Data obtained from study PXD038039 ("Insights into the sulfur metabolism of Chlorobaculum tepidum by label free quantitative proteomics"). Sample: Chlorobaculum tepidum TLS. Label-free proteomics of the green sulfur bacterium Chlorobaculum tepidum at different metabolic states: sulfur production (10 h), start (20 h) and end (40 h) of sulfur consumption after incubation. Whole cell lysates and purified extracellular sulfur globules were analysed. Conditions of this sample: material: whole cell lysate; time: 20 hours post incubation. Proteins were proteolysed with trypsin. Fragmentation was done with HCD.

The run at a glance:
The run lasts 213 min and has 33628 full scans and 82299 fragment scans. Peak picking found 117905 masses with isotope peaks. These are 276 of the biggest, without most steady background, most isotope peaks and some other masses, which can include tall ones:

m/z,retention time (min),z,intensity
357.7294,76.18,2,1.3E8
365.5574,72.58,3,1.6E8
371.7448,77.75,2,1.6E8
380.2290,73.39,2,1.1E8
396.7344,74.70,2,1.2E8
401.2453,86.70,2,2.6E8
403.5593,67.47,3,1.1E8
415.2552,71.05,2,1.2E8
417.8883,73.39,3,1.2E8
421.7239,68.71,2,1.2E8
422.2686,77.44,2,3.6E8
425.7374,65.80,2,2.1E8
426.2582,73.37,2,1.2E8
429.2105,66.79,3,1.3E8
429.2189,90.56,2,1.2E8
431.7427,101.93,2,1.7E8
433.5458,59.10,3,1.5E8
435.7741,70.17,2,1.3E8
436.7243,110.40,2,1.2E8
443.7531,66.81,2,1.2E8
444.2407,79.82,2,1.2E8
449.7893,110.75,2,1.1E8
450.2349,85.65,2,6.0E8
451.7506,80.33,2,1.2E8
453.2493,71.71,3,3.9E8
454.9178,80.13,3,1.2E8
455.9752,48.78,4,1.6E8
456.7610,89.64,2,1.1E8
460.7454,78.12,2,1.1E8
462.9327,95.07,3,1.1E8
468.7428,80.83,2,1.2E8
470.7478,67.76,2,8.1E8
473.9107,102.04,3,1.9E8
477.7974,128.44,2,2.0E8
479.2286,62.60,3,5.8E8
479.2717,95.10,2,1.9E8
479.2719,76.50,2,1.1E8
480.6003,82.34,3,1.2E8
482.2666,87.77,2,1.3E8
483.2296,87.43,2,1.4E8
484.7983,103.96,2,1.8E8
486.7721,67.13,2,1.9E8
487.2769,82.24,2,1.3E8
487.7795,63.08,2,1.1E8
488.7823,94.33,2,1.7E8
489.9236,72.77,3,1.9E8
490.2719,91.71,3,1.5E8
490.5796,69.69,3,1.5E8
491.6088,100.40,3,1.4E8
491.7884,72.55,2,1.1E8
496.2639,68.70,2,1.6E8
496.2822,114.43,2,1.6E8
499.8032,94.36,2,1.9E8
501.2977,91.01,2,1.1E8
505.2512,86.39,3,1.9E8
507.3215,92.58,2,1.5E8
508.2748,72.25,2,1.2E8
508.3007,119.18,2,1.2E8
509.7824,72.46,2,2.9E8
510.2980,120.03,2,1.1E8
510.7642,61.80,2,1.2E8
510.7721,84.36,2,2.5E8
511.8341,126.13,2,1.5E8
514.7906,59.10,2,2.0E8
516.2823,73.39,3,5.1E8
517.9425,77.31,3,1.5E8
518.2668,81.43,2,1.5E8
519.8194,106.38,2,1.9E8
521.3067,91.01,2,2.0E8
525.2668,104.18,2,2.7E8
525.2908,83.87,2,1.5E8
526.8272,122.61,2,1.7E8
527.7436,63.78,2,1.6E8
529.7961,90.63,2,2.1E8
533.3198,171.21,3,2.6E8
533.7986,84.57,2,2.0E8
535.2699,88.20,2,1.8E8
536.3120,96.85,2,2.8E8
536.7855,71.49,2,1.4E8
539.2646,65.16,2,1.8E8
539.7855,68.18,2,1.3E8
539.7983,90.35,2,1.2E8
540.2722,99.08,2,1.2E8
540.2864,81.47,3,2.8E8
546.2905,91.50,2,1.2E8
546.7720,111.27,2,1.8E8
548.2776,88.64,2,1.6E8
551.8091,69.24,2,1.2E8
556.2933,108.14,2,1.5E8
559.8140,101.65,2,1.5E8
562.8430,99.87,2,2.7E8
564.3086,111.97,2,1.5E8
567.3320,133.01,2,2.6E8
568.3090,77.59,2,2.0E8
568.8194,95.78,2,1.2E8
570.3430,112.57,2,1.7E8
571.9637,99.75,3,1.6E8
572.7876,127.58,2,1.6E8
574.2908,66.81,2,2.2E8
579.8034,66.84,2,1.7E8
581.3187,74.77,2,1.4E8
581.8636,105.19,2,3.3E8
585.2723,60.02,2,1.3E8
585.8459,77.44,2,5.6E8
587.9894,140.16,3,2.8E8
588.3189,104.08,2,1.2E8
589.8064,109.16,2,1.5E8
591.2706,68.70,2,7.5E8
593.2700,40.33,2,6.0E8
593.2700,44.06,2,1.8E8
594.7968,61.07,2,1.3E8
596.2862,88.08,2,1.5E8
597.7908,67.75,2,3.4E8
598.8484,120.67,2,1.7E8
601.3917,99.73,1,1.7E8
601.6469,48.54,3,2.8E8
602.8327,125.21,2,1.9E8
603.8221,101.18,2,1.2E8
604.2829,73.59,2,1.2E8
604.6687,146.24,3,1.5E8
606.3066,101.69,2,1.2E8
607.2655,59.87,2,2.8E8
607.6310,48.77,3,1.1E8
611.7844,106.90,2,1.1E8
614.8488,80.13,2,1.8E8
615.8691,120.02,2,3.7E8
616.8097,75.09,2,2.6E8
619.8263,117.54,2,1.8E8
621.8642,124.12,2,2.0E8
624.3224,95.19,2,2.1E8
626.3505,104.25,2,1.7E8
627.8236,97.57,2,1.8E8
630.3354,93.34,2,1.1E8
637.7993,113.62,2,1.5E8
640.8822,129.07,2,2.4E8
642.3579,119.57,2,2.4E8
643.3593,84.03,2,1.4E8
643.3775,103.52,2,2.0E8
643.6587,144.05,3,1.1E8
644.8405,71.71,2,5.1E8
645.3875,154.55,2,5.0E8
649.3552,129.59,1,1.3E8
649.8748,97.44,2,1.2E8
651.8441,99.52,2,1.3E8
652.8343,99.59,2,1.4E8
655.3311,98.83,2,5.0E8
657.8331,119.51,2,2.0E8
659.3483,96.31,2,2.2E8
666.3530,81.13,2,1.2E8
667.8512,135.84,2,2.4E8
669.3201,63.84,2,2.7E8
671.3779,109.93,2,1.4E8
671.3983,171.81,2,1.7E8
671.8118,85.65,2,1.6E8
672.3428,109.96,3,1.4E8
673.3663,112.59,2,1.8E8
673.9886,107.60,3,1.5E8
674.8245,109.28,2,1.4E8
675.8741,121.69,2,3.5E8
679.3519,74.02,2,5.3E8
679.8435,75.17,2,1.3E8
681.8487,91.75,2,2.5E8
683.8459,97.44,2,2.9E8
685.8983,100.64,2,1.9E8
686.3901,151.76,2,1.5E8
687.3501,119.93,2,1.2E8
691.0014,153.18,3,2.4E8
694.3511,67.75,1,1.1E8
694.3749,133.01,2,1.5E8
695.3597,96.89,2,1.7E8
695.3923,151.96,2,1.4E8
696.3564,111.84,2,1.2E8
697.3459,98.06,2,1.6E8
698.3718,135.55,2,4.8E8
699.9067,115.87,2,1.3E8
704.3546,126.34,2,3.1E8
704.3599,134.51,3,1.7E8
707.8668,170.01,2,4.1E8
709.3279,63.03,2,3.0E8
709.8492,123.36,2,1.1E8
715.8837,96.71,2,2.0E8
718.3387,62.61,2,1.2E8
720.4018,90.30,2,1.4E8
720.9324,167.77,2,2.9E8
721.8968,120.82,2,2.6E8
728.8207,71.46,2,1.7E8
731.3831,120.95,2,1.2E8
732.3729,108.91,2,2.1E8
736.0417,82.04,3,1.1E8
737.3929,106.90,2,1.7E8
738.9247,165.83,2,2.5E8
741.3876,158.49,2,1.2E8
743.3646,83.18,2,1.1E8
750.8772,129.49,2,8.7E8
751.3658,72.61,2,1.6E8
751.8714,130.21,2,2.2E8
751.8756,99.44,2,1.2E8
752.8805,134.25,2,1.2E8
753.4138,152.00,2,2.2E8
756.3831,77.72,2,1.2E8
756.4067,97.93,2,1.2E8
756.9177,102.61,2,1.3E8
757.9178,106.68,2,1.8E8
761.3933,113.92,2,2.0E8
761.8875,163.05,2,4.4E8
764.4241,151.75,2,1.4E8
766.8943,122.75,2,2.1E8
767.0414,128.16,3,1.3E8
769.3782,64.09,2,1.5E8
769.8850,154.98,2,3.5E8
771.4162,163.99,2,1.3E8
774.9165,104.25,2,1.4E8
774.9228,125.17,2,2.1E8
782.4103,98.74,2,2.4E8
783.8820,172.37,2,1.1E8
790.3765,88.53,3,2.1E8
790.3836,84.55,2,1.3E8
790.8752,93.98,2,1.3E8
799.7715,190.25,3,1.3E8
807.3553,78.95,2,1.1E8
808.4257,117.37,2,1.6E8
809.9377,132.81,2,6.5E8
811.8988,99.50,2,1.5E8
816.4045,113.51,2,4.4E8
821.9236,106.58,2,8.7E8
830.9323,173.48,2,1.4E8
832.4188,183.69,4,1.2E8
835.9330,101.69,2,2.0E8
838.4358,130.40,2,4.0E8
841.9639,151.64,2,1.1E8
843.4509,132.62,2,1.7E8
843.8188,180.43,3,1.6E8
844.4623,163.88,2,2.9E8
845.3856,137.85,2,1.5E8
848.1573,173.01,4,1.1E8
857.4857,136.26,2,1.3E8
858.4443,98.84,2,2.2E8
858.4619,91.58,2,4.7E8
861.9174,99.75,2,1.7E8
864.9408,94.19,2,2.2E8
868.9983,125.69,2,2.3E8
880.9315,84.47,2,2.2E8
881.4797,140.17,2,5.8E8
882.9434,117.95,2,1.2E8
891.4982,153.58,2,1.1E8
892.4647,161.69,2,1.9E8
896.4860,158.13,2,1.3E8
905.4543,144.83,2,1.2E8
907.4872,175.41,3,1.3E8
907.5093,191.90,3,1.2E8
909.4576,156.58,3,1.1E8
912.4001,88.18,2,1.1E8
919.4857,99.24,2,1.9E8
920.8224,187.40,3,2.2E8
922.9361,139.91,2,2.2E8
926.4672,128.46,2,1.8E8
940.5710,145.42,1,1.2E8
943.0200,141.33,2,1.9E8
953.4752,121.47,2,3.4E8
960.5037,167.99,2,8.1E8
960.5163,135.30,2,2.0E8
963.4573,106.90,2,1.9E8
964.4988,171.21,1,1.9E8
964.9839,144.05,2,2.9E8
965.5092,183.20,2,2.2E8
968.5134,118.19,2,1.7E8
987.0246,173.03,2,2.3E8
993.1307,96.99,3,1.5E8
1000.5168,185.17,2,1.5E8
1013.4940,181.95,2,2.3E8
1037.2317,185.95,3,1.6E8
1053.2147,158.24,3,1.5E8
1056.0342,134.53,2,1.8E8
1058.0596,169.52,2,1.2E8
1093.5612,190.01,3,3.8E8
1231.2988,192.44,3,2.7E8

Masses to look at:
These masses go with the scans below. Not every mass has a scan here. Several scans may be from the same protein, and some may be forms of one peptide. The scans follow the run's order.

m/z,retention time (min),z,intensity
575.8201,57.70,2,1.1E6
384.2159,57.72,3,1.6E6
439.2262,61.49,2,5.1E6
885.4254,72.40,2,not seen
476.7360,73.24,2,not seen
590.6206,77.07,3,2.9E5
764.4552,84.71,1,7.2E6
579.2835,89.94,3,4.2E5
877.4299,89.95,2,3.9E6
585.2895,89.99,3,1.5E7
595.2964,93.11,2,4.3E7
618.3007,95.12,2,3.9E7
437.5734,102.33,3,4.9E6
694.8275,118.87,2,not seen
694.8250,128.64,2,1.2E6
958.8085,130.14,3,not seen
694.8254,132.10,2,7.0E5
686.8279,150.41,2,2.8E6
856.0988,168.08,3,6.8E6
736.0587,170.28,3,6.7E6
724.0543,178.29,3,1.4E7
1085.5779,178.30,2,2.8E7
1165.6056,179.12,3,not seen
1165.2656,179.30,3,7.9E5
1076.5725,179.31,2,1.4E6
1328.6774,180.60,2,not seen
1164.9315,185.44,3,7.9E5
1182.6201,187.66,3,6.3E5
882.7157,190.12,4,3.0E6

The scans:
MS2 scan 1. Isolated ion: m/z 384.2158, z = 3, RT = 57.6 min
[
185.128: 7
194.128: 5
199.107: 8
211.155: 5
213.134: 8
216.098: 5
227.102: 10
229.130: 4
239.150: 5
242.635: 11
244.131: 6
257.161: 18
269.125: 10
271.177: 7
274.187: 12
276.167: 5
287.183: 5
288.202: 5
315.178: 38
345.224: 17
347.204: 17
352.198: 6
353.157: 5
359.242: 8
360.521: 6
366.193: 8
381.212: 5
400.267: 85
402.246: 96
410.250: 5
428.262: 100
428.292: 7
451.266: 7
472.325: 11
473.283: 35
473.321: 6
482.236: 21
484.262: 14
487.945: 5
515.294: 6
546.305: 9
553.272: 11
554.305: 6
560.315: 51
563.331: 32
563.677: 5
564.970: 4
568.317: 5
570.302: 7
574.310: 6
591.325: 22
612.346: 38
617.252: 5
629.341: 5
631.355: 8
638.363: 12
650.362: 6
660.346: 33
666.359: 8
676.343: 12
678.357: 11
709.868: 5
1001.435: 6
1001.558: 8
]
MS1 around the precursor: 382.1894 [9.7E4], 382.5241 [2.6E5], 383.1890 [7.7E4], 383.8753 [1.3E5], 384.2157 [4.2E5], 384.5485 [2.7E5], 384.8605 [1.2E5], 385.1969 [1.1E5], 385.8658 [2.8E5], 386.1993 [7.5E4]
Hits: {"RTGIYSAGAVR": "high, 99%"}
Source protein: Heterodisulfide reductase, subunit A/hydrogenase, delta subunit, putative (CT0867, Q8KE25)
Peak labels: 274.187 y2+ | 345.224 y3+ | 402.246 y4+ | 473.283 y5+ | 560.315 y6+ | 315.178 b3+ | 428.262 b4+ | 591.325 b5+ | 678.357 b6+ | 257.161 y2-NH3+ | 410.250 b4-H2O+ | 660.346 b6-H2O+ | 366.193 b7-H2O++ | 287.183 a3+ | 400.267 a4+ | 563.331 a5+ | 650.362 a6+ | 216.098 internal-SAG

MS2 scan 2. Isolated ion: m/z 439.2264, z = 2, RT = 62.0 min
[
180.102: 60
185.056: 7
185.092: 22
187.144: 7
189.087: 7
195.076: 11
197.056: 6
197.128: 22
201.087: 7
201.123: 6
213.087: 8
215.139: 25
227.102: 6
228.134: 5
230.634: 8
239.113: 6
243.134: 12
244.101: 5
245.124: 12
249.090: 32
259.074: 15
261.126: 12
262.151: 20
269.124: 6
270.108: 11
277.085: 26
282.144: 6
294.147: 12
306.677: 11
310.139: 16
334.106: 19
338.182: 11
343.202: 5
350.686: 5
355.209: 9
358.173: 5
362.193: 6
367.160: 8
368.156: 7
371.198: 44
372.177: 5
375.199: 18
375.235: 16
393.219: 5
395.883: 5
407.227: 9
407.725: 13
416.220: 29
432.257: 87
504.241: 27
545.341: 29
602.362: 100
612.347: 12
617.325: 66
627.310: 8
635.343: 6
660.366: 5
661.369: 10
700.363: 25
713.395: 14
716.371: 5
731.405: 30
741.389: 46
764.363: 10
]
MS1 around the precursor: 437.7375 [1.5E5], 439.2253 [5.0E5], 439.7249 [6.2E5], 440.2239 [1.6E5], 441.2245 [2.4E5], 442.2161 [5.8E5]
Hits: {"LM(+15.99)LEAER": "fairly high, 90%"}
Source protein: Heterodisulfide reductase, subunit A/hydrogenase, delta subunit, putative (CT0867, Q8KE25)
Peak labels: 375.199 y3+ | 504.241 y4+ | 617.325 y5+ | 764.363 y6+ | 261.126 b2+ | 358.173 y3-NH3+ | 700.363 y6-CH4SO+ | 197.128 b2-CH4SO+ | 407.227 p-CH4SO++
Likely interfering peptide: M(+15.99)EGLGISR, 2+, precursor 439.72. Ions: 262.151 y2+ | 277.085 b2+ | 334.106 b3+ | 375.235 y3+ | 432.257 y4+ | 545.341 y5+ | 602.362 y6+ | 731.405 y7+

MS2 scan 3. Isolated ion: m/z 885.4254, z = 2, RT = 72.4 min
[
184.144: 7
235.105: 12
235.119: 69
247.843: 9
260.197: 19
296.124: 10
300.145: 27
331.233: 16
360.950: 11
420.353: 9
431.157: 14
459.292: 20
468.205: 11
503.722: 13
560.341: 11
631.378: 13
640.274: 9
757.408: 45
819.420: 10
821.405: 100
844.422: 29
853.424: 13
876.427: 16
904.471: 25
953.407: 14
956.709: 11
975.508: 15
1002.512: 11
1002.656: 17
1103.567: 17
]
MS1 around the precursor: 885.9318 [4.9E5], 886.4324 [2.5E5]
Hits: {"HPM(+15.99)DAVQASADATGAALK": "high, 99%"}
Source protein: Heterodisulfide reductase, subunit A/hydrogenase, delta subunit, putative (CT0867, Q8KE25)
Peak labels: 260.197 y2+ | 331.233 y3+ | 459.292 y5+ | 560.341 y6+ | 631.378 y7+ | 904.471 y10+ | 975.508 y11+ | 1103.567 y12+ | 235.119 b2+ | 953.407 b9+ | 468.205 b9-H2O++ | 503.722 b10-H2O++ | 853.424 p-CH4SO++ | 876.427 p-H2O++ | 431.157 internal-PM(+15.99)DA

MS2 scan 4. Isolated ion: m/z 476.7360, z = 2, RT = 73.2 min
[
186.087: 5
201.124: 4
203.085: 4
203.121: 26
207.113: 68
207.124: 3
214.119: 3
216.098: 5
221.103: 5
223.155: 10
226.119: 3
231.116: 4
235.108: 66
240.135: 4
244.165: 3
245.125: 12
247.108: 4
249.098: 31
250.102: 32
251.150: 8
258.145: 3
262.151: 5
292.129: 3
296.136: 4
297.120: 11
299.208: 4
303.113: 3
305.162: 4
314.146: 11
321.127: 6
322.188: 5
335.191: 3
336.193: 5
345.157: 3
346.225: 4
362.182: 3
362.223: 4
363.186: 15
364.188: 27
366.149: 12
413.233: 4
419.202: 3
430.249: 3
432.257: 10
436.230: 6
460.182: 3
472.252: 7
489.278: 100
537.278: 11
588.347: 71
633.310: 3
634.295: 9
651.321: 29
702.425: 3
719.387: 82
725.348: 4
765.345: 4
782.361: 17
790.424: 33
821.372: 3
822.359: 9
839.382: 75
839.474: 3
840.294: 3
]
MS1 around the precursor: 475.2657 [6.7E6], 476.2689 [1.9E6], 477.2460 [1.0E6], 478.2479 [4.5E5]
Hits: {"IGMNTNFR": "high, 99%"}
Source protein: Heterodisulfide reductase, subunit A/hydrogenase, delta subunit, putative (CT0867, Q8KE25)
Peak labels: 322.188 y2+ | 436.230 y3+ | 537.278 y4+ | 651.321 y5+ | 782.361 y6+ | 839.382 y7+ | 305.162 y2-NH3+ | 419.202 y3-NH3+ | 633.310 y5-H2O+ | 634.295 y5-NH3+ | 821.372 y7-H2O+ | 822.359 y7-NH3+

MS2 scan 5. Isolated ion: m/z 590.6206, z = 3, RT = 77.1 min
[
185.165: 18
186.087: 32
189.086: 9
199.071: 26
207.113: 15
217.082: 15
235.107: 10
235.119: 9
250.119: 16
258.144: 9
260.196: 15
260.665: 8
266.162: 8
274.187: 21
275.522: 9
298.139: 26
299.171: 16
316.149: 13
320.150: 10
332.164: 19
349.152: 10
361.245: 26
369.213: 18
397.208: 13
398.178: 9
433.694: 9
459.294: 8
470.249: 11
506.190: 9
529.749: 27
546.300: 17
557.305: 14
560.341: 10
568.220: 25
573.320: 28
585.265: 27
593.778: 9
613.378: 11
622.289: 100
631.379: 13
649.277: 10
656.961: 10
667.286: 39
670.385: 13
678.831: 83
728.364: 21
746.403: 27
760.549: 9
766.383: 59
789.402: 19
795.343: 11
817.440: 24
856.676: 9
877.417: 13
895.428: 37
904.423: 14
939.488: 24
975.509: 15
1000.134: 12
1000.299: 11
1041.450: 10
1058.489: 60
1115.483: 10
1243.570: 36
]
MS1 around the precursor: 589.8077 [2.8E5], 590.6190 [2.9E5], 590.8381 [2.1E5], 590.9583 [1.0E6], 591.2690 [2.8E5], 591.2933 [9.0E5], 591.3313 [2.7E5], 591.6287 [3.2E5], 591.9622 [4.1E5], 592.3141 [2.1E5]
Same neutral mass as scan 3, at another charge, but 5 min later. The peaks in common include scan 3's b2+, y2+, y5+, y6+, y7+ and y11+.
Hits: {"HPM(+15.99)DAVQASADATGAALK": "high, 99%"}
Source protein: Heterodisulfide reductase, subunit A/hydrogenase, delta subunit, putative (CT0867, Q8KE25)
Peak labels: 260.196 y2+ | 459.294 y5+ | 560.341 y6+ | 631.379 y7+ | 746.403 y8+ | 817.440 y9+ | 975.509 y11+ | 235.119 b2+ | 568.220 b5+ | 667.286 b6+ | 795.343 b7+ | 398.178 b7++ | 433.694 b8++ | 649.277 b6-H2O+
Likely interfering peptide: ESVVIGQYEGYRNEK, 3+, precursor 590.96. Ions: 217.082 b2+ | 316.149 b3+ | 546.300 y4+ | 766.383 y6+ | 895.428 y7+ | 1058.489 y8+ | 1243.570 y10+

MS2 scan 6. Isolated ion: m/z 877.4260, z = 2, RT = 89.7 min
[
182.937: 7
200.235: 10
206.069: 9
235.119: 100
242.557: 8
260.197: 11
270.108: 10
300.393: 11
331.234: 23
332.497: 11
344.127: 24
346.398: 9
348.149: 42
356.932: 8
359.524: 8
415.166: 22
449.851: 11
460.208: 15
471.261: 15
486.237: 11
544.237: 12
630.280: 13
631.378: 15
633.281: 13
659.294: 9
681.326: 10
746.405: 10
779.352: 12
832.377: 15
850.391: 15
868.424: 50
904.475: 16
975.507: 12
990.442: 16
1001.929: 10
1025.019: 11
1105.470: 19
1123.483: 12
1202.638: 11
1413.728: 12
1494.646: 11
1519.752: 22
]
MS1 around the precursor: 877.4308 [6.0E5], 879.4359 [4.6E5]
Against scan 3, the neutral mass is about 16.00 Da lighter. Shared peaks include scan 3's b2+, y2+, y3+, y7+, y10+ and y11+.
Hits: {"HPMDAVQASADATGAALK": "fairly high, 90%"}
Source protein: Heterodisulfide reductase, subunit A/hydrogenase, delta subunit, putative (CT0867, Q8KE25)
Peak labels: 260.197 y2+ | 331.234 y3+ | 631.378 y7+ | 746.405 y8+ | 904.475 y10+ | 975.507 y11+ | 1202.638 y13+ | 1519.752 y16+ | 235.119 b2+ | 779.352 b7+ | 850.391 b8+ | 1123.483 b11+ | 348.149 b3-H2O+ | 633.281 b6-H2O+ | 832.377 b8-H2O+ | 460.208 b9-H2O++ | 990.442 b10-H2O+ | 1105.470 b11-H2O+ | 868.424 p-H2O++ | 344.127 internal-PMD | 415.166 internal-PMDA

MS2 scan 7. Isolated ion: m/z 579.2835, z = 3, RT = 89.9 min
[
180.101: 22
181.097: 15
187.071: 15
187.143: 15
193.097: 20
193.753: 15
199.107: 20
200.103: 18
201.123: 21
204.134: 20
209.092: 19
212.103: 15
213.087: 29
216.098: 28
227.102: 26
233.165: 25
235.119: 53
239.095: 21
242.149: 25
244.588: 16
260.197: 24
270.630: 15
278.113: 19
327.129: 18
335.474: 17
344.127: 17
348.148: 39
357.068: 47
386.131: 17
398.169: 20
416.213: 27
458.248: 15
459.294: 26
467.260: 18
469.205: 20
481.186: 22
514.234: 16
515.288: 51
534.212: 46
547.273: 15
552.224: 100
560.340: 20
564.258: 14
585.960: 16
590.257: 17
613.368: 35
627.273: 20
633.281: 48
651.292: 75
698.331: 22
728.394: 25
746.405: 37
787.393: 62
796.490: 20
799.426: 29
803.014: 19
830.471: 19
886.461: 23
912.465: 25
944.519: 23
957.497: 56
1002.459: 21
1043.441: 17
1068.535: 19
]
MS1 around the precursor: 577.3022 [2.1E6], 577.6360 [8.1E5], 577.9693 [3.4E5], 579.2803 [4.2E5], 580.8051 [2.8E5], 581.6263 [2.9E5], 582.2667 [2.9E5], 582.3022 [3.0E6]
Hits: no confident match

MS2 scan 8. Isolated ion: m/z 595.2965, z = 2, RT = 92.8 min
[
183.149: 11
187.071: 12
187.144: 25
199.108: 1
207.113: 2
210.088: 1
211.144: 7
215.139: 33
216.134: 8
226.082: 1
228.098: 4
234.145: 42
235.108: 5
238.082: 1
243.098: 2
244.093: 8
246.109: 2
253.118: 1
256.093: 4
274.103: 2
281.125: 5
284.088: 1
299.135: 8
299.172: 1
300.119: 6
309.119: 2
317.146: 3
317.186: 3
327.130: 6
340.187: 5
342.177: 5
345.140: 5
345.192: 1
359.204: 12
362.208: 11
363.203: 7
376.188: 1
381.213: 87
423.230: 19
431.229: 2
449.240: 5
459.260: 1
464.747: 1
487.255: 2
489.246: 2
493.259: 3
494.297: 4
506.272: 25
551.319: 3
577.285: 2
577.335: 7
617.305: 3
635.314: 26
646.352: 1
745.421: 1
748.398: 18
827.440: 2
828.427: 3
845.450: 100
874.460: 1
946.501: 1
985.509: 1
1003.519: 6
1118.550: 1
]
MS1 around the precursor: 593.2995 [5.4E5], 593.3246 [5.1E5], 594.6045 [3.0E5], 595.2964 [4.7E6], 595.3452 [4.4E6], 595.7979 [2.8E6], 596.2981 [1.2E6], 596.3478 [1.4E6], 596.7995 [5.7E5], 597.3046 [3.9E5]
Hits: {"ADGTPLEFPSR": "high, 99%"}
Source protein: Heterodisulfide reductase, subunit A/hydrogenase, delta subunit, putative (CT0867, Q8KE25)
Peak labels: 359.204 y3+ | 506.272 y4+ | 635.314 y5+ | 748.398 y6+ | 845.450 y7+ | 423.230 y7++ | 946.501 y8+ | 1003.519 y9+ | 1118.550 y10+ | 187.071 b2+ | 244.093 b3+ | 345.140 b4+ | 342.177 y3-NH3+ | 489.246 y4-NH3+ | 617.305 y5-H2O+ | 827.440 y7-H2O+ | 828.427 y7-NH3+ | 464.747 y8-H2O++ | 985.509 y9-H2O+ | 493.259 y9-H2O++ | 226.082 b3-H2O+ | 327.130 b4-H2O+ | 317.146 a4+ | 183.149 internal-PL-CO | 199.108 internal-TP | 211.144 internal-PL | 256.093 internal-DGT-H2O | 274.103 internal-DGT | 340.187 internal-PLE | 487.255 internal-PLEF

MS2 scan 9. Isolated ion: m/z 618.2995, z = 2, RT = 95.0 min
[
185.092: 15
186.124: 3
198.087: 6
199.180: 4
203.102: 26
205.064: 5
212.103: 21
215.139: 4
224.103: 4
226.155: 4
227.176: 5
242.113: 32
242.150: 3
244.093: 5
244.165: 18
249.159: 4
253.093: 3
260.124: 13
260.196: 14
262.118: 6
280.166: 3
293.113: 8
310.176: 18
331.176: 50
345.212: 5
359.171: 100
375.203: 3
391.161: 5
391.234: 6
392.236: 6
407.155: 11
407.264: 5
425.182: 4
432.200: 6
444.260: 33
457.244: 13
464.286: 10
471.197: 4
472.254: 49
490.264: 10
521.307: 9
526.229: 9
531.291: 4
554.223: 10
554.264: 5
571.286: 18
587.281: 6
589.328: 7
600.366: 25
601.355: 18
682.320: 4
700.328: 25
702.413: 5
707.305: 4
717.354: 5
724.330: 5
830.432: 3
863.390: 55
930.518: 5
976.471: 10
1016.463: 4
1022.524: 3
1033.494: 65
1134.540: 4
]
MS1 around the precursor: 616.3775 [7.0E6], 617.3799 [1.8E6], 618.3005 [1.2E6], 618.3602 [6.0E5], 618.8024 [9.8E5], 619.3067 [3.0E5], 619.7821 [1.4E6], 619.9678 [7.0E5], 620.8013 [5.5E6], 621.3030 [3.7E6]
Hits: {"TTGLYENFYK": "high, 99%"}
Source protein: Heterodisulfide reductase, subunit A/hydrogenase, delta subunit, putative (CT0867, Q8KE25)
Peak labels: 310.176 y2+ | 457.244 y3+ | 571.286 y4+ | 700.328 y5+ | 863.390 y6+ | 432.200 y6++ | 976.471 y7+ | 1033.494 y8+ | 1134.540 y9+ | 203.102 b2+ | 260.124 b3+ | 554.264 y4-NH3+ | 682.320 y5-H2O+ | 1016.463 y8-NH3+ | 185.092 b2-H2O+ | 242.113 b3-H2O+ | 391.161 internal-ENF | 407.155 internal-YEN | 425.182 internal-NFY | 554.223 internal-YENF

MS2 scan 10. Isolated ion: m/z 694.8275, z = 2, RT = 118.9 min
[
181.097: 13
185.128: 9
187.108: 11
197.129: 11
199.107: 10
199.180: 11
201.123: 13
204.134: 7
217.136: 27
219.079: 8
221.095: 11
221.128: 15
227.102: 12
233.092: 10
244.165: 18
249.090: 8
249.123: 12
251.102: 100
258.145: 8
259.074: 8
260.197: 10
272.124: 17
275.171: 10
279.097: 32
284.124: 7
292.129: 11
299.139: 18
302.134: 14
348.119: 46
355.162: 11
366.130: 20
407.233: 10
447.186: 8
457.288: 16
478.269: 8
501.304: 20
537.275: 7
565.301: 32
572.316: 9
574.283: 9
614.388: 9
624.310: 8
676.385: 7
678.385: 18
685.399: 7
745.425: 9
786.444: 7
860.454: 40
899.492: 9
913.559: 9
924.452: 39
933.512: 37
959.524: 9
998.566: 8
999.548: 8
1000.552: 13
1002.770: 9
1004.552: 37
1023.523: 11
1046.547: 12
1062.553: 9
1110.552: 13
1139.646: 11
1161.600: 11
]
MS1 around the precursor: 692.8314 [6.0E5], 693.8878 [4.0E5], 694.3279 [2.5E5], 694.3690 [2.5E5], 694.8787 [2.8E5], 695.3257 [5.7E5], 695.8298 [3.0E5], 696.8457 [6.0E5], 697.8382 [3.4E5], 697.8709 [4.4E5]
Hits: {"DYSVDMISAM(+15.99)IK": "high, 99%"}
Source protein: Heterodisulfide reductase, subunit A/hydrogenase, delta subunit, putative (CT0867, Q8KE25)
Peak labels: 260.197 y2+ | 407.233 y3+ | 478.269 y4+ | 565.301 y5+ | 678.385 y6+ | 924.452 y8+ | 1023.523 y9+ | 1110.552 y10+ | 279.097 b2+ | 366.130 b3+ | 501.304 y5-CH4SO+ | 614.388 y6-CH4SO+ | 745.425 y7-CH4SO+ | 860.454 y8-CH4SO+ | 959.524 y9-CH4SO+ | 348.119 b3-H2O+ | 447.186 b4-H2O+ | 251.102 a2+ | 284.124 internal-SVD-H2O | 302.134 internal-SVD

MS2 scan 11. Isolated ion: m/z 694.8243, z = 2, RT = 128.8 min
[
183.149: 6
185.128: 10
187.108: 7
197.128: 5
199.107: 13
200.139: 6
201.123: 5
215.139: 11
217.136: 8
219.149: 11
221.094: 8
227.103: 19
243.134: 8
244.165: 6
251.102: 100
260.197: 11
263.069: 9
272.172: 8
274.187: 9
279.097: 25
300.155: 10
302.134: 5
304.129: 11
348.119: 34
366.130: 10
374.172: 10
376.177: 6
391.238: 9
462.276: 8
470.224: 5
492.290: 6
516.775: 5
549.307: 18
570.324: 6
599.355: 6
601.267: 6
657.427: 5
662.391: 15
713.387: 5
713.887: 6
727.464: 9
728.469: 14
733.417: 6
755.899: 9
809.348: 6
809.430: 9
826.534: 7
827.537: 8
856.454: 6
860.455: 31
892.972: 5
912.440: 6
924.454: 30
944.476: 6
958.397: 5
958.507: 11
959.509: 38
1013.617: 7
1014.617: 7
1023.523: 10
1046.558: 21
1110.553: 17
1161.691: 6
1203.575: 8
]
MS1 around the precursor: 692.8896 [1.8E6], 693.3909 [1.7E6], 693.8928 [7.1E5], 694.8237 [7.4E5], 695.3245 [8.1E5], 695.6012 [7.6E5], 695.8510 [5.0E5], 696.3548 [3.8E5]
The same precursor as scan 10, but 10 min later. A modification may sit on another residue here, which would move the fragments between the two sites. Shared peaks include scan 10's b2+, b3+, y2+, y8+, y9+ and y10+.
Hits: {"DYSVDM(+15.99)ISAMIK": "high, 99%"}
Source protein: Heterodisulfide reductase, subunit A/hydrogenase, delta subunit, putative (CT0867, Q8KE25)
Peak labels: 260.197 y2+ | 391.238 y3+ | 462.276 y4+ | 549.307 y5+ | 662.391 y6+ | 809.430 y7+ | 924.454 y8+ | 1023.523 y9+ | 1110.553 y10+ | 279.097 b2+ | 366.130 b3+ | 860.455 y8-CH4SO+ | 1046.558 y10-CH4SO+ | 348.119 b3-H2O+ | 251.102 a2+ | 302.134 internal-SVD

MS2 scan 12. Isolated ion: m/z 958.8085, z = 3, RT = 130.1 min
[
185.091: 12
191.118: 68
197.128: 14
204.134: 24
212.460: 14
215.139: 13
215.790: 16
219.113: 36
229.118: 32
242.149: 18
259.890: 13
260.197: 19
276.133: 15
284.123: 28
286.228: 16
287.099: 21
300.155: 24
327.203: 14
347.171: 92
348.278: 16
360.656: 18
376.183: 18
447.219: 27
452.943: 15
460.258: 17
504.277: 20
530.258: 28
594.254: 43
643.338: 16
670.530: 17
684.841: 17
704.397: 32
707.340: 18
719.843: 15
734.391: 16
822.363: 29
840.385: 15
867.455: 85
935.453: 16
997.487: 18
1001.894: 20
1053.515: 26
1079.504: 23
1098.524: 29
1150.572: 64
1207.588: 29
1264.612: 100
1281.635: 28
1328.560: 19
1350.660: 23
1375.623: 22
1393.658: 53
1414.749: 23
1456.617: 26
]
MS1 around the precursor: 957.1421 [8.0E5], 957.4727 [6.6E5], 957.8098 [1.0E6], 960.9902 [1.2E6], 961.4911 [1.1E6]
Hits: {"DGNITVHTGTTIASIEGGPGEYTVTIDR": "fairly high, 90%"}
Source protein: Heterodisulfide reductase, subunit A/hydrogenase, delta subunit, putative (CT0867, Q8KE25)
Peak labels: 504.277 y4+ | 704.397 y6+ | 867.455 y7+ | 1053.515 y9+ | 1150.572 y10+ | 1207.588 y11+ | 1264.612 y12+ | 1393.658 y13+ | 287.099 b3+ | 1281.635 b13+ | 684.841 b14++ | 1350.660 b27++ | 1375.623 y13-H2O+ | 1079.504 b11-H2O+ | 284.123 internal-PGE | 300.155 internal-IEG
Likely interfering peptide: AFQIQDDYLDIM(+15.99)AGDGK, 2+, precursor 958.44. Ions: 204.134 y2+ | 219.113 b2+ | 347.171 b3+ | 376.183 y4+ | 447.219 y5+ | 460.258 b4+ | 594.254 y6+ | 707.340 y7+ | 822.363 y8+ | 935.453 y9+ | 1328.560 y12+ | 1456.617 y13+

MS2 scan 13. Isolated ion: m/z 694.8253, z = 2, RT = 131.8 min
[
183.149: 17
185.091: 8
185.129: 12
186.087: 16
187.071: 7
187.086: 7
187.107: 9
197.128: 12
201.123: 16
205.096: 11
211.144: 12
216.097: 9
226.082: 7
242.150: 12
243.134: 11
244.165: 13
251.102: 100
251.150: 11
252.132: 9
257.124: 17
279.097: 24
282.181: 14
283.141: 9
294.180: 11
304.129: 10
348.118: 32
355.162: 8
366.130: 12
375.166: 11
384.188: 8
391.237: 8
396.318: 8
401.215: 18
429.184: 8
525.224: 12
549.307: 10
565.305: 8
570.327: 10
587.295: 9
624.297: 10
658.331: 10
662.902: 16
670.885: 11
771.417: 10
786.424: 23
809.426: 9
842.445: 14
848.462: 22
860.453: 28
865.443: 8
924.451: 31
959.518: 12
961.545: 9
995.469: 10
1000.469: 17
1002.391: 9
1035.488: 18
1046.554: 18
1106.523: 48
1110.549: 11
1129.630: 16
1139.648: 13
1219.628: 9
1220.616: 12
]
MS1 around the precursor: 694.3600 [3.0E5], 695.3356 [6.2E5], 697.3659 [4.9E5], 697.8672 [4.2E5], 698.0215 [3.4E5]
The same precursor as scan 11, but 3 min later. Shared peaks include scan 11's b2+, b3+, y3+, y5+, y7+, y8+ and y10+.
Hits: {"DYSVDM(+15.99)ISAMIK": "fairly high, 95%"}
Source protein: Heterodisulfide reductase, subunit A/hydrogenase, delta subunit, putative (CT0867, Q8KE25)
Peak labels: 391.237 y3+ | 549.307 y5+ | 809.426 y7+ | 924.451 y8+ | 1110.549 y10+ | 279.097 b2+ | 366.130 b3+ | 860.453 y8-CH4SO+ | 959.518 y9-CH4SO+ | 1046.554 y10-CH4SO+ | 348.118 b3-H2O+ | 251.102 a2+

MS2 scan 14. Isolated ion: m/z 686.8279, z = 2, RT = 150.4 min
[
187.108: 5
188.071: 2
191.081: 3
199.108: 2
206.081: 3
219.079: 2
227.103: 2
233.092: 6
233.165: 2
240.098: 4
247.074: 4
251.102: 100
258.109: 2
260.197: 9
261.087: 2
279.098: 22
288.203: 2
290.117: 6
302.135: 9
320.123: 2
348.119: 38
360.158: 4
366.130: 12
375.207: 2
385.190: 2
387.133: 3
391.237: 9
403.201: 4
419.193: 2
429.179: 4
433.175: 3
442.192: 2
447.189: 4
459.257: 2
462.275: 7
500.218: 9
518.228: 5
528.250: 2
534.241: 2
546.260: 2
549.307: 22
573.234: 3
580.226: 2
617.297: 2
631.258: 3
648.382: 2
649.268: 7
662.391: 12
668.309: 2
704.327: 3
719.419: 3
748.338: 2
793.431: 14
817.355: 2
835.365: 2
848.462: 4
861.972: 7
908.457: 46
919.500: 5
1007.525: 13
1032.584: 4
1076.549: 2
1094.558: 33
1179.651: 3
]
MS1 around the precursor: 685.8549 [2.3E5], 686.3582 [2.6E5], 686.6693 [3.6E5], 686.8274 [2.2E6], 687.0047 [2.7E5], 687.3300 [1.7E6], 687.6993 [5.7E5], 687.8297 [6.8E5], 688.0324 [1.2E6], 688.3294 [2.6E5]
Relative to scan 11, this peptide measures about 15.99 Da lighter. Shared peaks include scan 11's b2+, b3+, y2+, y3+, y4+, y5+ and y6+. Shifted by that mass: that scan's y7+ to 793.431, y8+ to 908.457, y9+ to 1007.525, y10+ to 1094.558.
Hits: {"DYSVDMISAMIK": "high, 99%"}
Source protein: Heterodisulfide reductase, subunit A/hydrogenase, delta subunit, putative (CT0867, Q8KE25)
Peak labels: 260.197 y2+ | 391.237 y3+ | 462.275 y4+ | 549.307 y5+ | 662.391 y6+ | 793.431 y7+ | 908.457 y8+ | 1007.525 y9+ | 1094.558 y10+ | 279.098 b2+ | 366.130 b3+ | 580.226 b5+ | 1076.549 y10-H2O+ | 261.087 b2-H2O+ | 348.119 b3-H2O+ | 447.189 b4-H2O+ | 251.102 a2+ | 187.108 internal-SV | 219.079 internal-DM-CO | 247.074 internal-DM | 290.117 internal-SAM | 302.135 internal-SVD | 360.158 internal-DMI | 403.201 internal-MISA | 433.175 internal-SVDM
Likely interfering peptide: EQYPETMFLAEAFTRPK, 3+, precursor 686.67. Ions: 258.109 b2+ | 518.228 b4+ | 648.382 y5+ | 719.419 y6+ | 848.462 y7+ | 919.500 y8+ | 1032.584 y9+ | 1179.651 y10+

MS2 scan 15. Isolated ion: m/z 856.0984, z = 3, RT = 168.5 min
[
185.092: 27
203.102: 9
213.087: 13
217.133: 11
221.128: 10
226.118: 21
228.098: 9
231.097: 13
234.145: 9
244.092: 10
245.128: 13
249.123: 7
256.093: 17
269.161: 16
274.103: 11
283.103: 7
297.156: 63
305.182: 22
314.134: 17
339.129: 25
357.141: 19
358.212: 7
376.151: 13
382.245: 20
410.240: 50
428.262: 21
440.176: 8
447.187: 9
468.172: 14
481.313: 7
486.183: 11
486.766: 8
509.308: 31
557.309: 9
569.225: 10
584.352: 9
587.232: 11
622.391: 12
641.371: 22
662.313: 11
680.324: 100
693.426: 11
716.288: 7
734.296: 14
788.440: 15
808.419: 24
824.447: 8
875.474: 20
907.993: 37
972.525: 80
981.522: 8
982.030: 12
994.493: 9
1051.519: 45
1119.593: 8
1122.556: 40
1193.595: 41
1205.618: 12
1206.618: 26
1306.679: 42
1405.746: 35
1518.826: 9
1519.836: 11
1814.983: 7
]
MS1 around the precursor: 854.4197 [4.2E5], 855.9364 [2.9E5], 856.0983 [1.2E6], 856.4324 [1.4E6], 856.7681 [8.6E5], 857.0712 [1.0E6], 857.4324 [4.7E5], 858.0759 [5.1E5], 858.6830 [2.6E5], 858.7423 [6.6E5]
Hits: {"N(+0.98)GTTETFPAGAIVLAAGWKPYDASK": "fairly high, 95%"}
Source protein: Heterodisulfide reductase, subunit A/hydrogenase, delta subunit, putative (CT0867, Q8KE25)
Peak labels: 234.145 y2+ | 305.182 y3+ | 680.324 y6+ | 808.419 y7+ | 994.493 y8+ | 1051.519 y9+ | 1122.556 y10+ | 1193.595 y11+ | 1306.679 y12+ | 1405.746 y13+ | 1518.826 y14+ | 1814.983 y18+ | 907.993 y18++ | 981.522 y19++ | 274.103 b3+ | 662.313 y6-H2O+ | 972.525 y19-H2O++ | 256.093 b3-H2O+ | 357.141 b4-H2O+ | 486.183 b5-H2O+ | 587.232 b6-H2O+ | 734.296 b7-H2O+ | 185.092 internal-TT-H2O | 203.102 internal-TT | 213.087 internal-TE-H2O | 217.133 internal-FP-CO | 221.128 internal-TF-CO | 226.118 internal-PAG | 231.097 internal-TE | 245.128 internal-FP | 249.123 internal-TF | 297.156 internal-PAGA | 376.151 internal-PYD | 410.240 internal-PAGAI | 447.187 internal-PYDA | 509.308 internal-PAGAIV | 982.030 y19++ isotope | 1519.836 y14+ isotope

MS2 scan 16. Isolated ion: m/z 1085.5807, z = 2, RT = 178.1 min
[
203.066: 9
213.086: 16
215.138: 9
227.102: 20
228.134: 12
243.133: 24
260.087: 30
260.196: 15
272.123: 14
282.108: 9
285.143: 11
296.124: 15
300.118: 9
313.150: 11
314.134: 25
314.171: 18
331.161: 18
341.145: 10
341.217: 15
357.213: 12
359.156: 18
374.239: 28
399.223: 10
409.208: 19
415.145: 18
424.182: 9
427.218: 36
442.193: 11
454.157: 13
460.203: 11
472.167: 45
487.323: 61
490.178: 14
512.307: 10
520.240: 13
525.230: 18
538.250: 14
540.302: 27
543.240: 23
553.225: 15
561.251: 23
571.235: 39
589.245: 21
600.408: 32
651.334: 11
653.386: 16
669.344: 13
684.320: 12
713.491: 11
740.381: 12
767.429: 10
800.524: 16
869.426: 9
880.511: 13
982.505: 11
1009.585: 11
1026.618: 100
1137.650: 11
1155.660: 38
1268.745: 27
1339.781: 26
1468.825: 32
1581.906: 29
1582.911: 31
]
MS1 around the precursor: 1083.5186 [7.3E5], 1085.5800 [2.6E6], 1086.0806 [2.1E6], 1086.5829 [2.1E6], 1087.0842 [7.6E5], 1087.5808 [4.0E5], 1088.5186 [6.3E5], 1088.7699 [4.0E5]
Hits: {"ETSDGVIEALEPESLILNLK": "high, 99%"}
Source protein: Heterodisulfide reductase, subunit A/hydrogenase, delta subunit, putative (CT0867, Q8KE25)
Peak labels: 260.196 y2+ | 374.239 y3+ | 487.323 y4+ | 600.408 y5+ | 713.491 y6+ | 800.524 y7+ | 1026.618 y9+ | 1155.660 y10+ | 1268.745 y11+ | 1339.781 y12+ | 1468.825 y13+ | 1581.906 y14+ | 490.178 b5+ | 589.245 b6+ | 357.213 y3-NH3+ | 1009.585 y9-NH3+ | 1137.650 y10-H2O+ | 213.086 b2-H2O+ | 300.118 b3-H2O+ | 415.145 b4-H2O+ | 472.167 b5-H2O+ | 571.235 b6-H2O+ | 684.320 b7-H2O+ | 561.251 a6+ | 203.066 internal-SD | 215.138 internal-IE-CO | 227.102 internal-EP | 228.134 internal-LN | 243.133 internal-IE | 260.087 internal-SDG | 272.123 internal-DGV | 296.124 internal-PES-H2O | 314.134 internal-PES | 314.171 internal-IEA | 341.217 internal-ILN | 359.156 internal-SDGV | 399.223 internal-GVIE | 427.218 internal-PESL | 540.302 internal-PESLI | 653.386 internal-PESLIL | 1582.911 y14+ isotope

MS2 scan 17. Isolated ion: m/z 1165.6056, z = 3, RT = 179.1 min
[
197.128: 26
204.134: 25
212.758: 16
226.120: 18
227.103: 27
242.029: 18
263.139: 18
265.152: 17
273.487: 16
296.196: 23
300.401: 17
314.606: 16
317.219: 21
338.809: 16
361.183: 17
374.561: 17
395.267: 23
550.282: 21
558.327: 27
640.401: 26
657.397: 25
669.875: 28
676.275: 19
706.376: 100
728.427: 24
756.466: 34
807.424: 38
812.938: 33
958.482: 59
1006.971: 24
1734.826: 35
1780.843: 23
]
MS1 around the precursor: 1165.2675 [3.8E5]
Hits: {"VKADLLVLATGM(+15.99)VSNMVPDGMSVNNLTPEYIGK isolated at M+2": "very low, 30%", "VKADLLVLATGMVSNM(+15.99)VPDGMSVNNLTPEYIGK isolated at M+2": "very low, 25%"}
The doubt is over which residue is modified.
Source protein: Heterodisulfide reductase, subunit A/hydrogenase, delta subunit, putative (CT0867, Q8KE25), if the peptide is right
Peak labels under the best match: 204.134 y2+ | 317.219 y3+ | 706.376 y6+ | 807.424 y7+ | 1734.826 y16+ | 640.401 b6+

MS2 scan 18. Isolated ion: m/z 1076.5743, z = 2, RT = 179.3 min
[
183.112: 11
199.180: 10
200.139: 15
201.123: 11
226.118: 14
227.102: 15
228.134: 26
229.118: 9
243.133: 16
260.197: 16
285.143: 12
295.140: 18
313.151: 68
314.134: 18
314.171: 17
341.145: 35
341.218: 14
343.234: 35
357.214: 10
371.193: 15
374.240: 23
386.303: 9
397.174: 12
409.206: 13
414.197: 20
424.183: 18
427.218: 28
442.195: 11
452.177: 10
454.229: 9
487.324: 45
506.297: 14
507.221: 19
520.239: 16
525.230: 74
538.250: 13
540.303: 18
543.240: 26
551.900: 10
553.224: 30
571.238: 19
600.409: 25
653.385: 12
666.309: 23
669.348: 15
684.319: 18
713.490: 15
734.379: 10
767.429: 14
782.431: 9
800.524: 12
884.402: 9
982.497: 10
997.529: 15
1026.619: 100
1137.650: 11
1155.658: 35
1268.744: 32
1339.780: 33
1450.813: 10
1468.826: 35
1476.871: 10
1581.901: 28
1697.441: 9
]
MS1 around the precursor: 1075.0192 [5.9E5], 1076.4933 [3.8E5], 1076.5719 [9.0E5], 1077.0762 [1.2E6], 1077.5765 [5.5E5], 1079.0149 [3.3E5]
Relative to scan 16, the neutral mass is about 18.01 Da lighter. Shared peaks include scan 16's y6+, y7+, y9+, y10+, y11+, y12+, y13+ and y14+. Shifted by that mass: that scan's b6+ to 571.238.
Hits: {"(-18.01)-ETSDGVIEALEPESLILNLK": "low, 60%"}
Source protein: Heterodisulfide reductase, subunit A/hydrogenase, delta subunit, putative (CT0867, Q8KE25), if the peptide is right
Peak labels: 260.197 y2+ | 374.240 y3+ | 487.324 y4+ | 600.409 y5+ | 713.490 y6+ | 800.524 y7+ | 1026.619 y9+ | 1155.658 y10+ | 1268.744 y11+ | 1339.780 y12+ | 1468.826 y13+ | 1581.901 y14+ | 571.238 b6+ | 684.319 b7+ | 884.402 b9+ | 357.214 y3-NH3+ | 1137.650 y10-H2O+ | 1450.813 y13-H2O+ | 553.224 b6-H2O+ | 666.309 b7-H2O+ | 543.240 a6+ | 183.112 internal-SL-H2O | 200.139 internal-LN-CO | 201.123 internal-SL | 227.102 internal-EP | 228.134 internal-LN | 243.133 internal-IE | 314.134 internal-PES | 314.171 internal-IEA | 341.218 internal-ILN | 427.218 internal-PESL | 540.303 internal-PESLI | 653.385 internal-PESLIL

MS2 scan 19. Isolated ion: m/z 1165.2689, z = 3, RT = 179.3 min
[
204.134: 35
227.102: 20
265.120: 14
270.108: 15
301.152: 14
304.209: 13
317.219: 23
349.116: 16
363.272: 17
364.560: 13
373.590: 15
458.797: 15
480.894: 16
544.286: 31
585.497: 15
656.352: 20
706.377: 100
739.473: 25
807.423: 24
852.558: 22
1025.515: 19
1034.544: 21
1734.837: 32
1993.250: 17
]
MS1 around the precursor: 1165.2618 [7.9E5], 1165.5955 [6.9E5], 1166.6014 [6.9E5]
Hits: {"VKADLLVLATGM(+15.99)VSNMVPDGMSVNNLTPEYIGK isolated at M+1": "low, 45%", "VKADLLVLATGMVSNM(+15.99)VPDGMSVNNLTPEYIGK isolated at M+1": "low, 40%"}
The doubt is over which residue is modified.
Source protein: Heterodisulfide reductase, subunit A/hydrogenase, delta subunit, putative (CT0867, Q8KE25)
Peak labels under the best match: 204.134 y2+ | 317.219 y3+ | 706.377 y6+ | 807.423 y7+ | 1034.544 y9+ | 1734.837 y16+ | 739.473 b7+ | 852.558 b8+ | 227.102 internal-PE | 270.108 internal-PDG | 301.152 internal-VSN

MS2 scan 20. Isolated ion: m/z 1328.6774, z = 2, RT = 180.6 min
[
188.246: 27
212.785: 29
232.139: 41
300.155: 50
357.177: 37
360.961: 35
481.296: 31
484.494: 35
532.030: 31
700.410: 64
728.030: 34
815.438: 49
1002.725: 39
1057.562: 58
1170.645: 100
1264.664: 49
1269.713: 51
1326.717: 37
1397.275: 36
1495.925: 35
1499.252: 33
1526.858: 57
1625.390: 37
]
Hits: {"GEILGLSEESDGSLVIEIDNQLLGR": "fairly high, 90%"}
Source protein: Heterodisulfide reductase, subunit A/hydrogenase, delta subunit, putative (CT0867, Q8KE25)
Peak labels: 232.139 y2+ | 700.410 y6+ | 815.438 y7+ | 1057.562 y9+ | 1170.645 y10+ | 1269.713 y11+ | 1526.858 y14+ | 300.155 b3+

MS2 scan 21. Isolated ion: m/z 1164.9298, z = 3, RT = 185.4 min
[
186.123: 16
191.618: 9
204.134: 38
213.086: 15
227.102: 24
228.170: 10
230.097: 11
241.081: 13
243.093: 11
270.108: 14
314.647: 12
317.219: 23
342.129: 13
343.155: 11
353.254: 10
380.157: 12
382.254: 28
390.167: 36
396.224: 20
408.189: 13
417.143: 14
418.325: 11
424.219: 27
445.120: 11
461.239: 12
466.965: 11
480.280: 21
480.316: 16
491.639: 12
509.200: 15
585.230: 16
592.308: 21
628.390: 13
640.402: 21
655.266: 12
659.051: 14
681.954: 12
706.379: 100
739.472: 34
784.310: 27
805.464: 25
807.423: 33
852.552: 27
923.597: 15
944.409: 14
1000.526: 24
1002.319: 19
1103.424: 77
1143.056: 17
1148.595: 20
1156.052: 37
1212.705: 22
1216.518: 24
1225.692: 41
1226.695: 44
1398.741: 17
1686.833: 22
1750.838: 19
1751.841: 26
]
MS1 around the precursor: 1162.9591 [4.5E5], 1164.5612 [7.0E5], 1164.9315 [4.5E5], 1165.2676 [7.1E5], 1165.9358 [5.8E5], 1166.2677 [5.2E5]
Hits: {"VKADLLVLATGMVSNMVPDGM(+15.99)SVNNLTPEYIGK": "fairly high, 85%"}
Source protein: Heterodisulfide reductase, subunit A/hydrogenase, delta subunit, putative (CT0867, Q8KE25)
Peak labels: 204.134 y2+ | 317.219 y3+ | 480.280 y4+ | 706.379 y6+ | 807.423 y7+ | 1148.595 y10+ | 1750.838 y16+ | 228.170 b2+ | 640.402 b6+ | 739.472 b7+ | 852.552 b8+ | 923.597 b9+ | 1212.705 b12+ | 186.123 y2-H2O+ | 592.308 y5-NH3+ | 1686.833 y16-CH4SO+ | 396.224 b4-H2O+ | 270.108 internal-PDG | 390.167 internal-PEY | 417.143 internal-PDGM(+15.99) | 1751.841 y16+ isotope

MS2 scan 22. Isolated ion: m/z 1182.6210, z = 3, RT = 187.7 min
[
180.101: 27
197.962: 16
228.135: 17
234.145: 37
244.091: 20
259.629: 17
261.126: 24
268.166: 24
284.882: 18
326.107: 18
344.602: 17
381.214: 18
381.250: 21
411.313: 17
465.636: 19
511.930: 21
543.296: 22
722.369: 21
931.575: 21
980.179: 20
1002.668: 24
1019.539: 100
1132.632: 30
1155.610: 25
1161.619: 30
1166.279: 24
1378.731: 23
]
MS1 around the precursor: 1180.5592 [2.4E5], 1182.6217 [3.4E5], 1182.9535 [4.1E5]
Hits: {"LM(+15.99)LEAERVEQVQLAINEWDKLPGILEEFSK isolated at M+2": "low, 55%"}
Source protein: Heterodisulfide reductase, subunit A/hydrogenase, delta subunit, putative (CT0867, Q8KE25), if the peptide is right
Peak labels: 234.145 y2+ | 381.214 y3+ | 1019.539 y9+ | 1132.632 y10+ | 261.126 b2+ | 1378.731 b12-CH4SO+ | 268.166 internal-LPG | 381.250 internal-LPGI | 543.296 internal-WDKL

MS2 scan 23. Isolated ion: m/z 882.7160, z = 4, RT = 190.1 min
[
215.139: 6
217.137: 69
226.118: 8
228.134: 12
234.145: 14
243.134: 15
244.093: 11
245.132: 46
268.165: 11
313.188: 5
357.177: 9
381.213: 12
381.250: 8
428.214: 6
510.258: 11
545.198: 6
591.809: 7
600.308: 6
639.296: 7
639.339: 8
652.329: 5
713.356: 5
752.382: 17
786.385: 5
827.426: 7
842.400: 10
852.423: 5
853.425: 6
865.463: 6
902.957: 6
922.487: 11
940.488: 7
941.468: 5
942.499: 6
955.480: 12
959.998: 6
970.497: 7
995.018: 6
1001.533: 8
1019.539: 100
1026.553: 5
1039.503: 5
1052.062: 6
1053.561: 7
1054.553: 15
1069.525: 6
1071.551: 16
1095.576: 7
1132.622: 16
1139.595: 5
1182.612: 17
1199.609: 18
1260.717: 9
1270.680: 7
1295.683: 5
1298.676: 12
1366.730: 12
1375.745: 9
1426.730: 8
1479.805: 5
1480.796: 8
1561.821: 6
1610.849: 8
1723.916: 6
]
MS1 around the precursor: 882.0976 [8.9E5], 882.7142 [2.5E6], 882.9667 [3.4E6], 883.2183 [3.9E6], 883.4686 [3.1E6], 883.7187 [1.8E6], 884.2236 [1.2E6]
Hits: {"LMLEAERVEQVQLAINEWDKLPGILEEFSK": "high, 99%"}
Source protein: Heterodisulfide reductase, subunit A/hydrogenase, delta subunit, putative (CT0867, Q8KE25)
Peak labels: 234.145 y2+ | 381.213 y3+ | 510.258 y4+ | 639.296 y5+ | 752.382 y6+ | 865.463 y7+ | 922.487 y8+ | 1019.539 y9+ | 1132.622 y10+ | 1260.717 y11+ | 1375.745 y12+ | 1561.821 y13+ | 902.957 y15++ | 995.018 y17++ | 245.132 b2+ | 942.499 b8+ | 1071.551 b9+ | 1199.609 b10+ | 600.308 b10++ | 1298.676 b11+ | 1426.730 b12+ | 1610.849 b14+ | 1001.533 y9-H2O+ | 217.137 a2+ | 1270.680 a11+ | 215.139 internal-LE-CO | 228.134 internal-QV | 243.134 internal-LE | 244.093 internal-NE | 268.165 internal-LPG | 313.188 internal-QLA | 357.177 internal-VEQ | 381.250 internal-LPGI | 428.214 internal-AINE | 545.198 internal-NEWD | 639.339 internal-PGILEE

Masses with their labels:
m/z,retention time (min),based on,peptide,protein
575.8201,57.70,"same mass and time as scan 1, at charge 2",RTGIYSAGAVR,"Heterodisulfide reductase, subunit A/hydrogenase, delta subunit, putative (Q8KE25)"
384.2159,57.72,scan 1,RTGIYSAGAVR,"Heterodisulfide reductase, subunit A/hydrogenase, delta subunit, putative (Q8KE25)"
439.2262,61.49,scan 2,LM(+15.99)LEAER,"Heterodisulfide reductase, subunit A/hydrogenase, delta subunit, putative (Q8KE25)"
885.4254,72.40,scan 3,HPM(+15.99)DAVQASADATGAALK,"Heterodisulfide reductase, subunit A/hydrogenase, delta subunit, putative (Q8KE25)"
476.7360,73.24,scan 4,IGMNTNFR,"Heterodisulfide reductase, subunit A/hydrogenase, delta subunit, putative (Q8KE25)"
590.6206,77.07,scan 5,HPM(+15.99)DAVQASADATGAALK,"Heterodisulfide reductase, subunit A/hydrogenase, delta subunit, putative (Q8KE25)"
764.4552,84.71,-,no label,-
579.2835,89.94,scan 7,no label,-
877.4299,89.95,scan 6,HPMDAVQASADATGAALK,"Heterodisulfide reductase, subunit A/hydrogenase, delta subunit, putative (Q8KE25)"
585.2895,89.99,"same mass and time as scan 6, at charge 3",HPMDAVQASADATGAALK,"Heterodisulfide reductase, subunit A/hydrogenase, delta subunit, putative (Q8KE25)"
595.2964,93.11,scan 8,ADGTPLEFPSR,"Heterodisulfide reductase, subunit A/hydrogenase, delta subunit, putative (Q8KE25)"
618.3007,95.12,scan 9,TTGLYENFYK,"Heterodisulfide reductase, subunit A/hydrogenase, delta subunit, putative (Q8KE25)"
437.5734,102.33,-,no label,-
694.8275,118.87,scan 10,DYSVDMISAM(+15.99)IK,"Heterodisulfide reductase, subunit A/hydrogenase, delta subunit, putative (Q8KE25)"
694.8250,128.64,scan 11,DYSVDM(+15.99)ISAMIK,"Heterodisulfide reductase, subunit A/hydrogenase, delta subunit, putative (Q8KE25)"
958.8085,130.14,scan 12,DGNITVHTGTTIASIEGGPGEYTVTIDR,"Heterodisulfide reductase, subunit A/hydrogenase, delta subunit, putative (Q8KE25)"
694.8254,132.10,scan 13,DYSVDM(+15.99)ISAMIK,"Heterodisulfide reductase, subunit A/hydrogenase, delta subunit, putative (Q8KE25)"
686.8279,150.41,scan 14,DYSVDMISAMIK,"Heterodisulfide reductase, subunit A/hydrogenase, delta subunit, putative (Q8KE25)"
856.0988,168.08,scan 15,N(+0.98)GTTETFPAGAIVLAAGWKPYDASK,"Heterodisulfide reductase, subunit A/hydrogenase, delta subunit, putative (Q8KE25)"
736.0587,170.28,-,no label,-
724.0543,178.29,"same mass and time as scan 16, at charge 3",ETSDGVIEALEPESLILNLK,"Heterodisulfide reductase, subunit A/hydrogenase, delta subunit, putative (Q8KE25)"
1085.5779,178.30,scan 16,ETSDGVIEALEPESLILNLK,"Heterodisulfide reductase, subunit A/hydrogenase, delta subunit, putative (Q8KE25)"
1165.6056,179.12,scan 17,VKADLLVLATGM(+15.99)VSNMVPDGMSVNNLTPEYIGK isolated at M+2 (only a guess),"Heterodisulfide reductase, subunit A/hydrogenase, delta subunit, putative (Q8KE25), if the peptide is right"
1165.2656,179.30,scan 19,VKADLLVLATGM(+15.99)VSNMVPDGMSVNNLTPEYIGK isolated at M+1 (site uncertain),"Heterodisulfide reductase, subunit A/hydrogenase, delta subunit, putative (Q8KE25)"
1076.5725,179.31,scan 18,(-18.01)-ETSDGVIEALEPESLILNLK (uncertain),"Heterodisulfide reductase, subunit A/hydrogenase, delta subunit, putative (Q8KE25), if the peptide is right"
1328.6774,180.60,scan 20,GEILGLSEESDGSLVIEIDNQLLGR,"Heterodisulfide reductase, subunit A/hydrogenase, delta subunit, putative (Q8KE25)"
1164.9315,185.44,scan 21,VKADLLVLATGMVSNMVPDGM(+15.99)SVNNLTPEYIGK,"Heterodisulfide reductase, subunit A/hydrogenase, delta subunit, putative (Q8KE25)"
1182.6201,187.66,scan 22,LM(+15.99)LEAERVEQVQLAINEWDKLPGILEEFSK isolated at M+2 (uncertain),"Heterodisulfide reductase, subunit A/hydrogenase, delta subunit, putative (Q8KE25), if the peptide is right"
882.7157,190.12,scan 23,LMLEAERVEQVQLAINEWDKLPGILEEFSK,"Heterodisulfide reductase, subunit A/hydrogenase, delta subunit, putative (Q8KE25)"

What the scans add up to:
- Scans 1, 2, 3, 4, 5, 6, 8, 9, 10, 11, 12, 13, 14, 15, 16, 19, 20, 21 and 23: 13 peptides of Heterodisulfide reductase, subunit A/hydrogenase, delta subunit, putative (CT0867, Q8KE25). These scans cover residues 211-263, 354-363, 376-400, 404-436, 441-460, 488-516, 566-576, 596-607, 639-646 and 708-737 of its 750 residues. Scans 17, 18 and 22 may belong here too.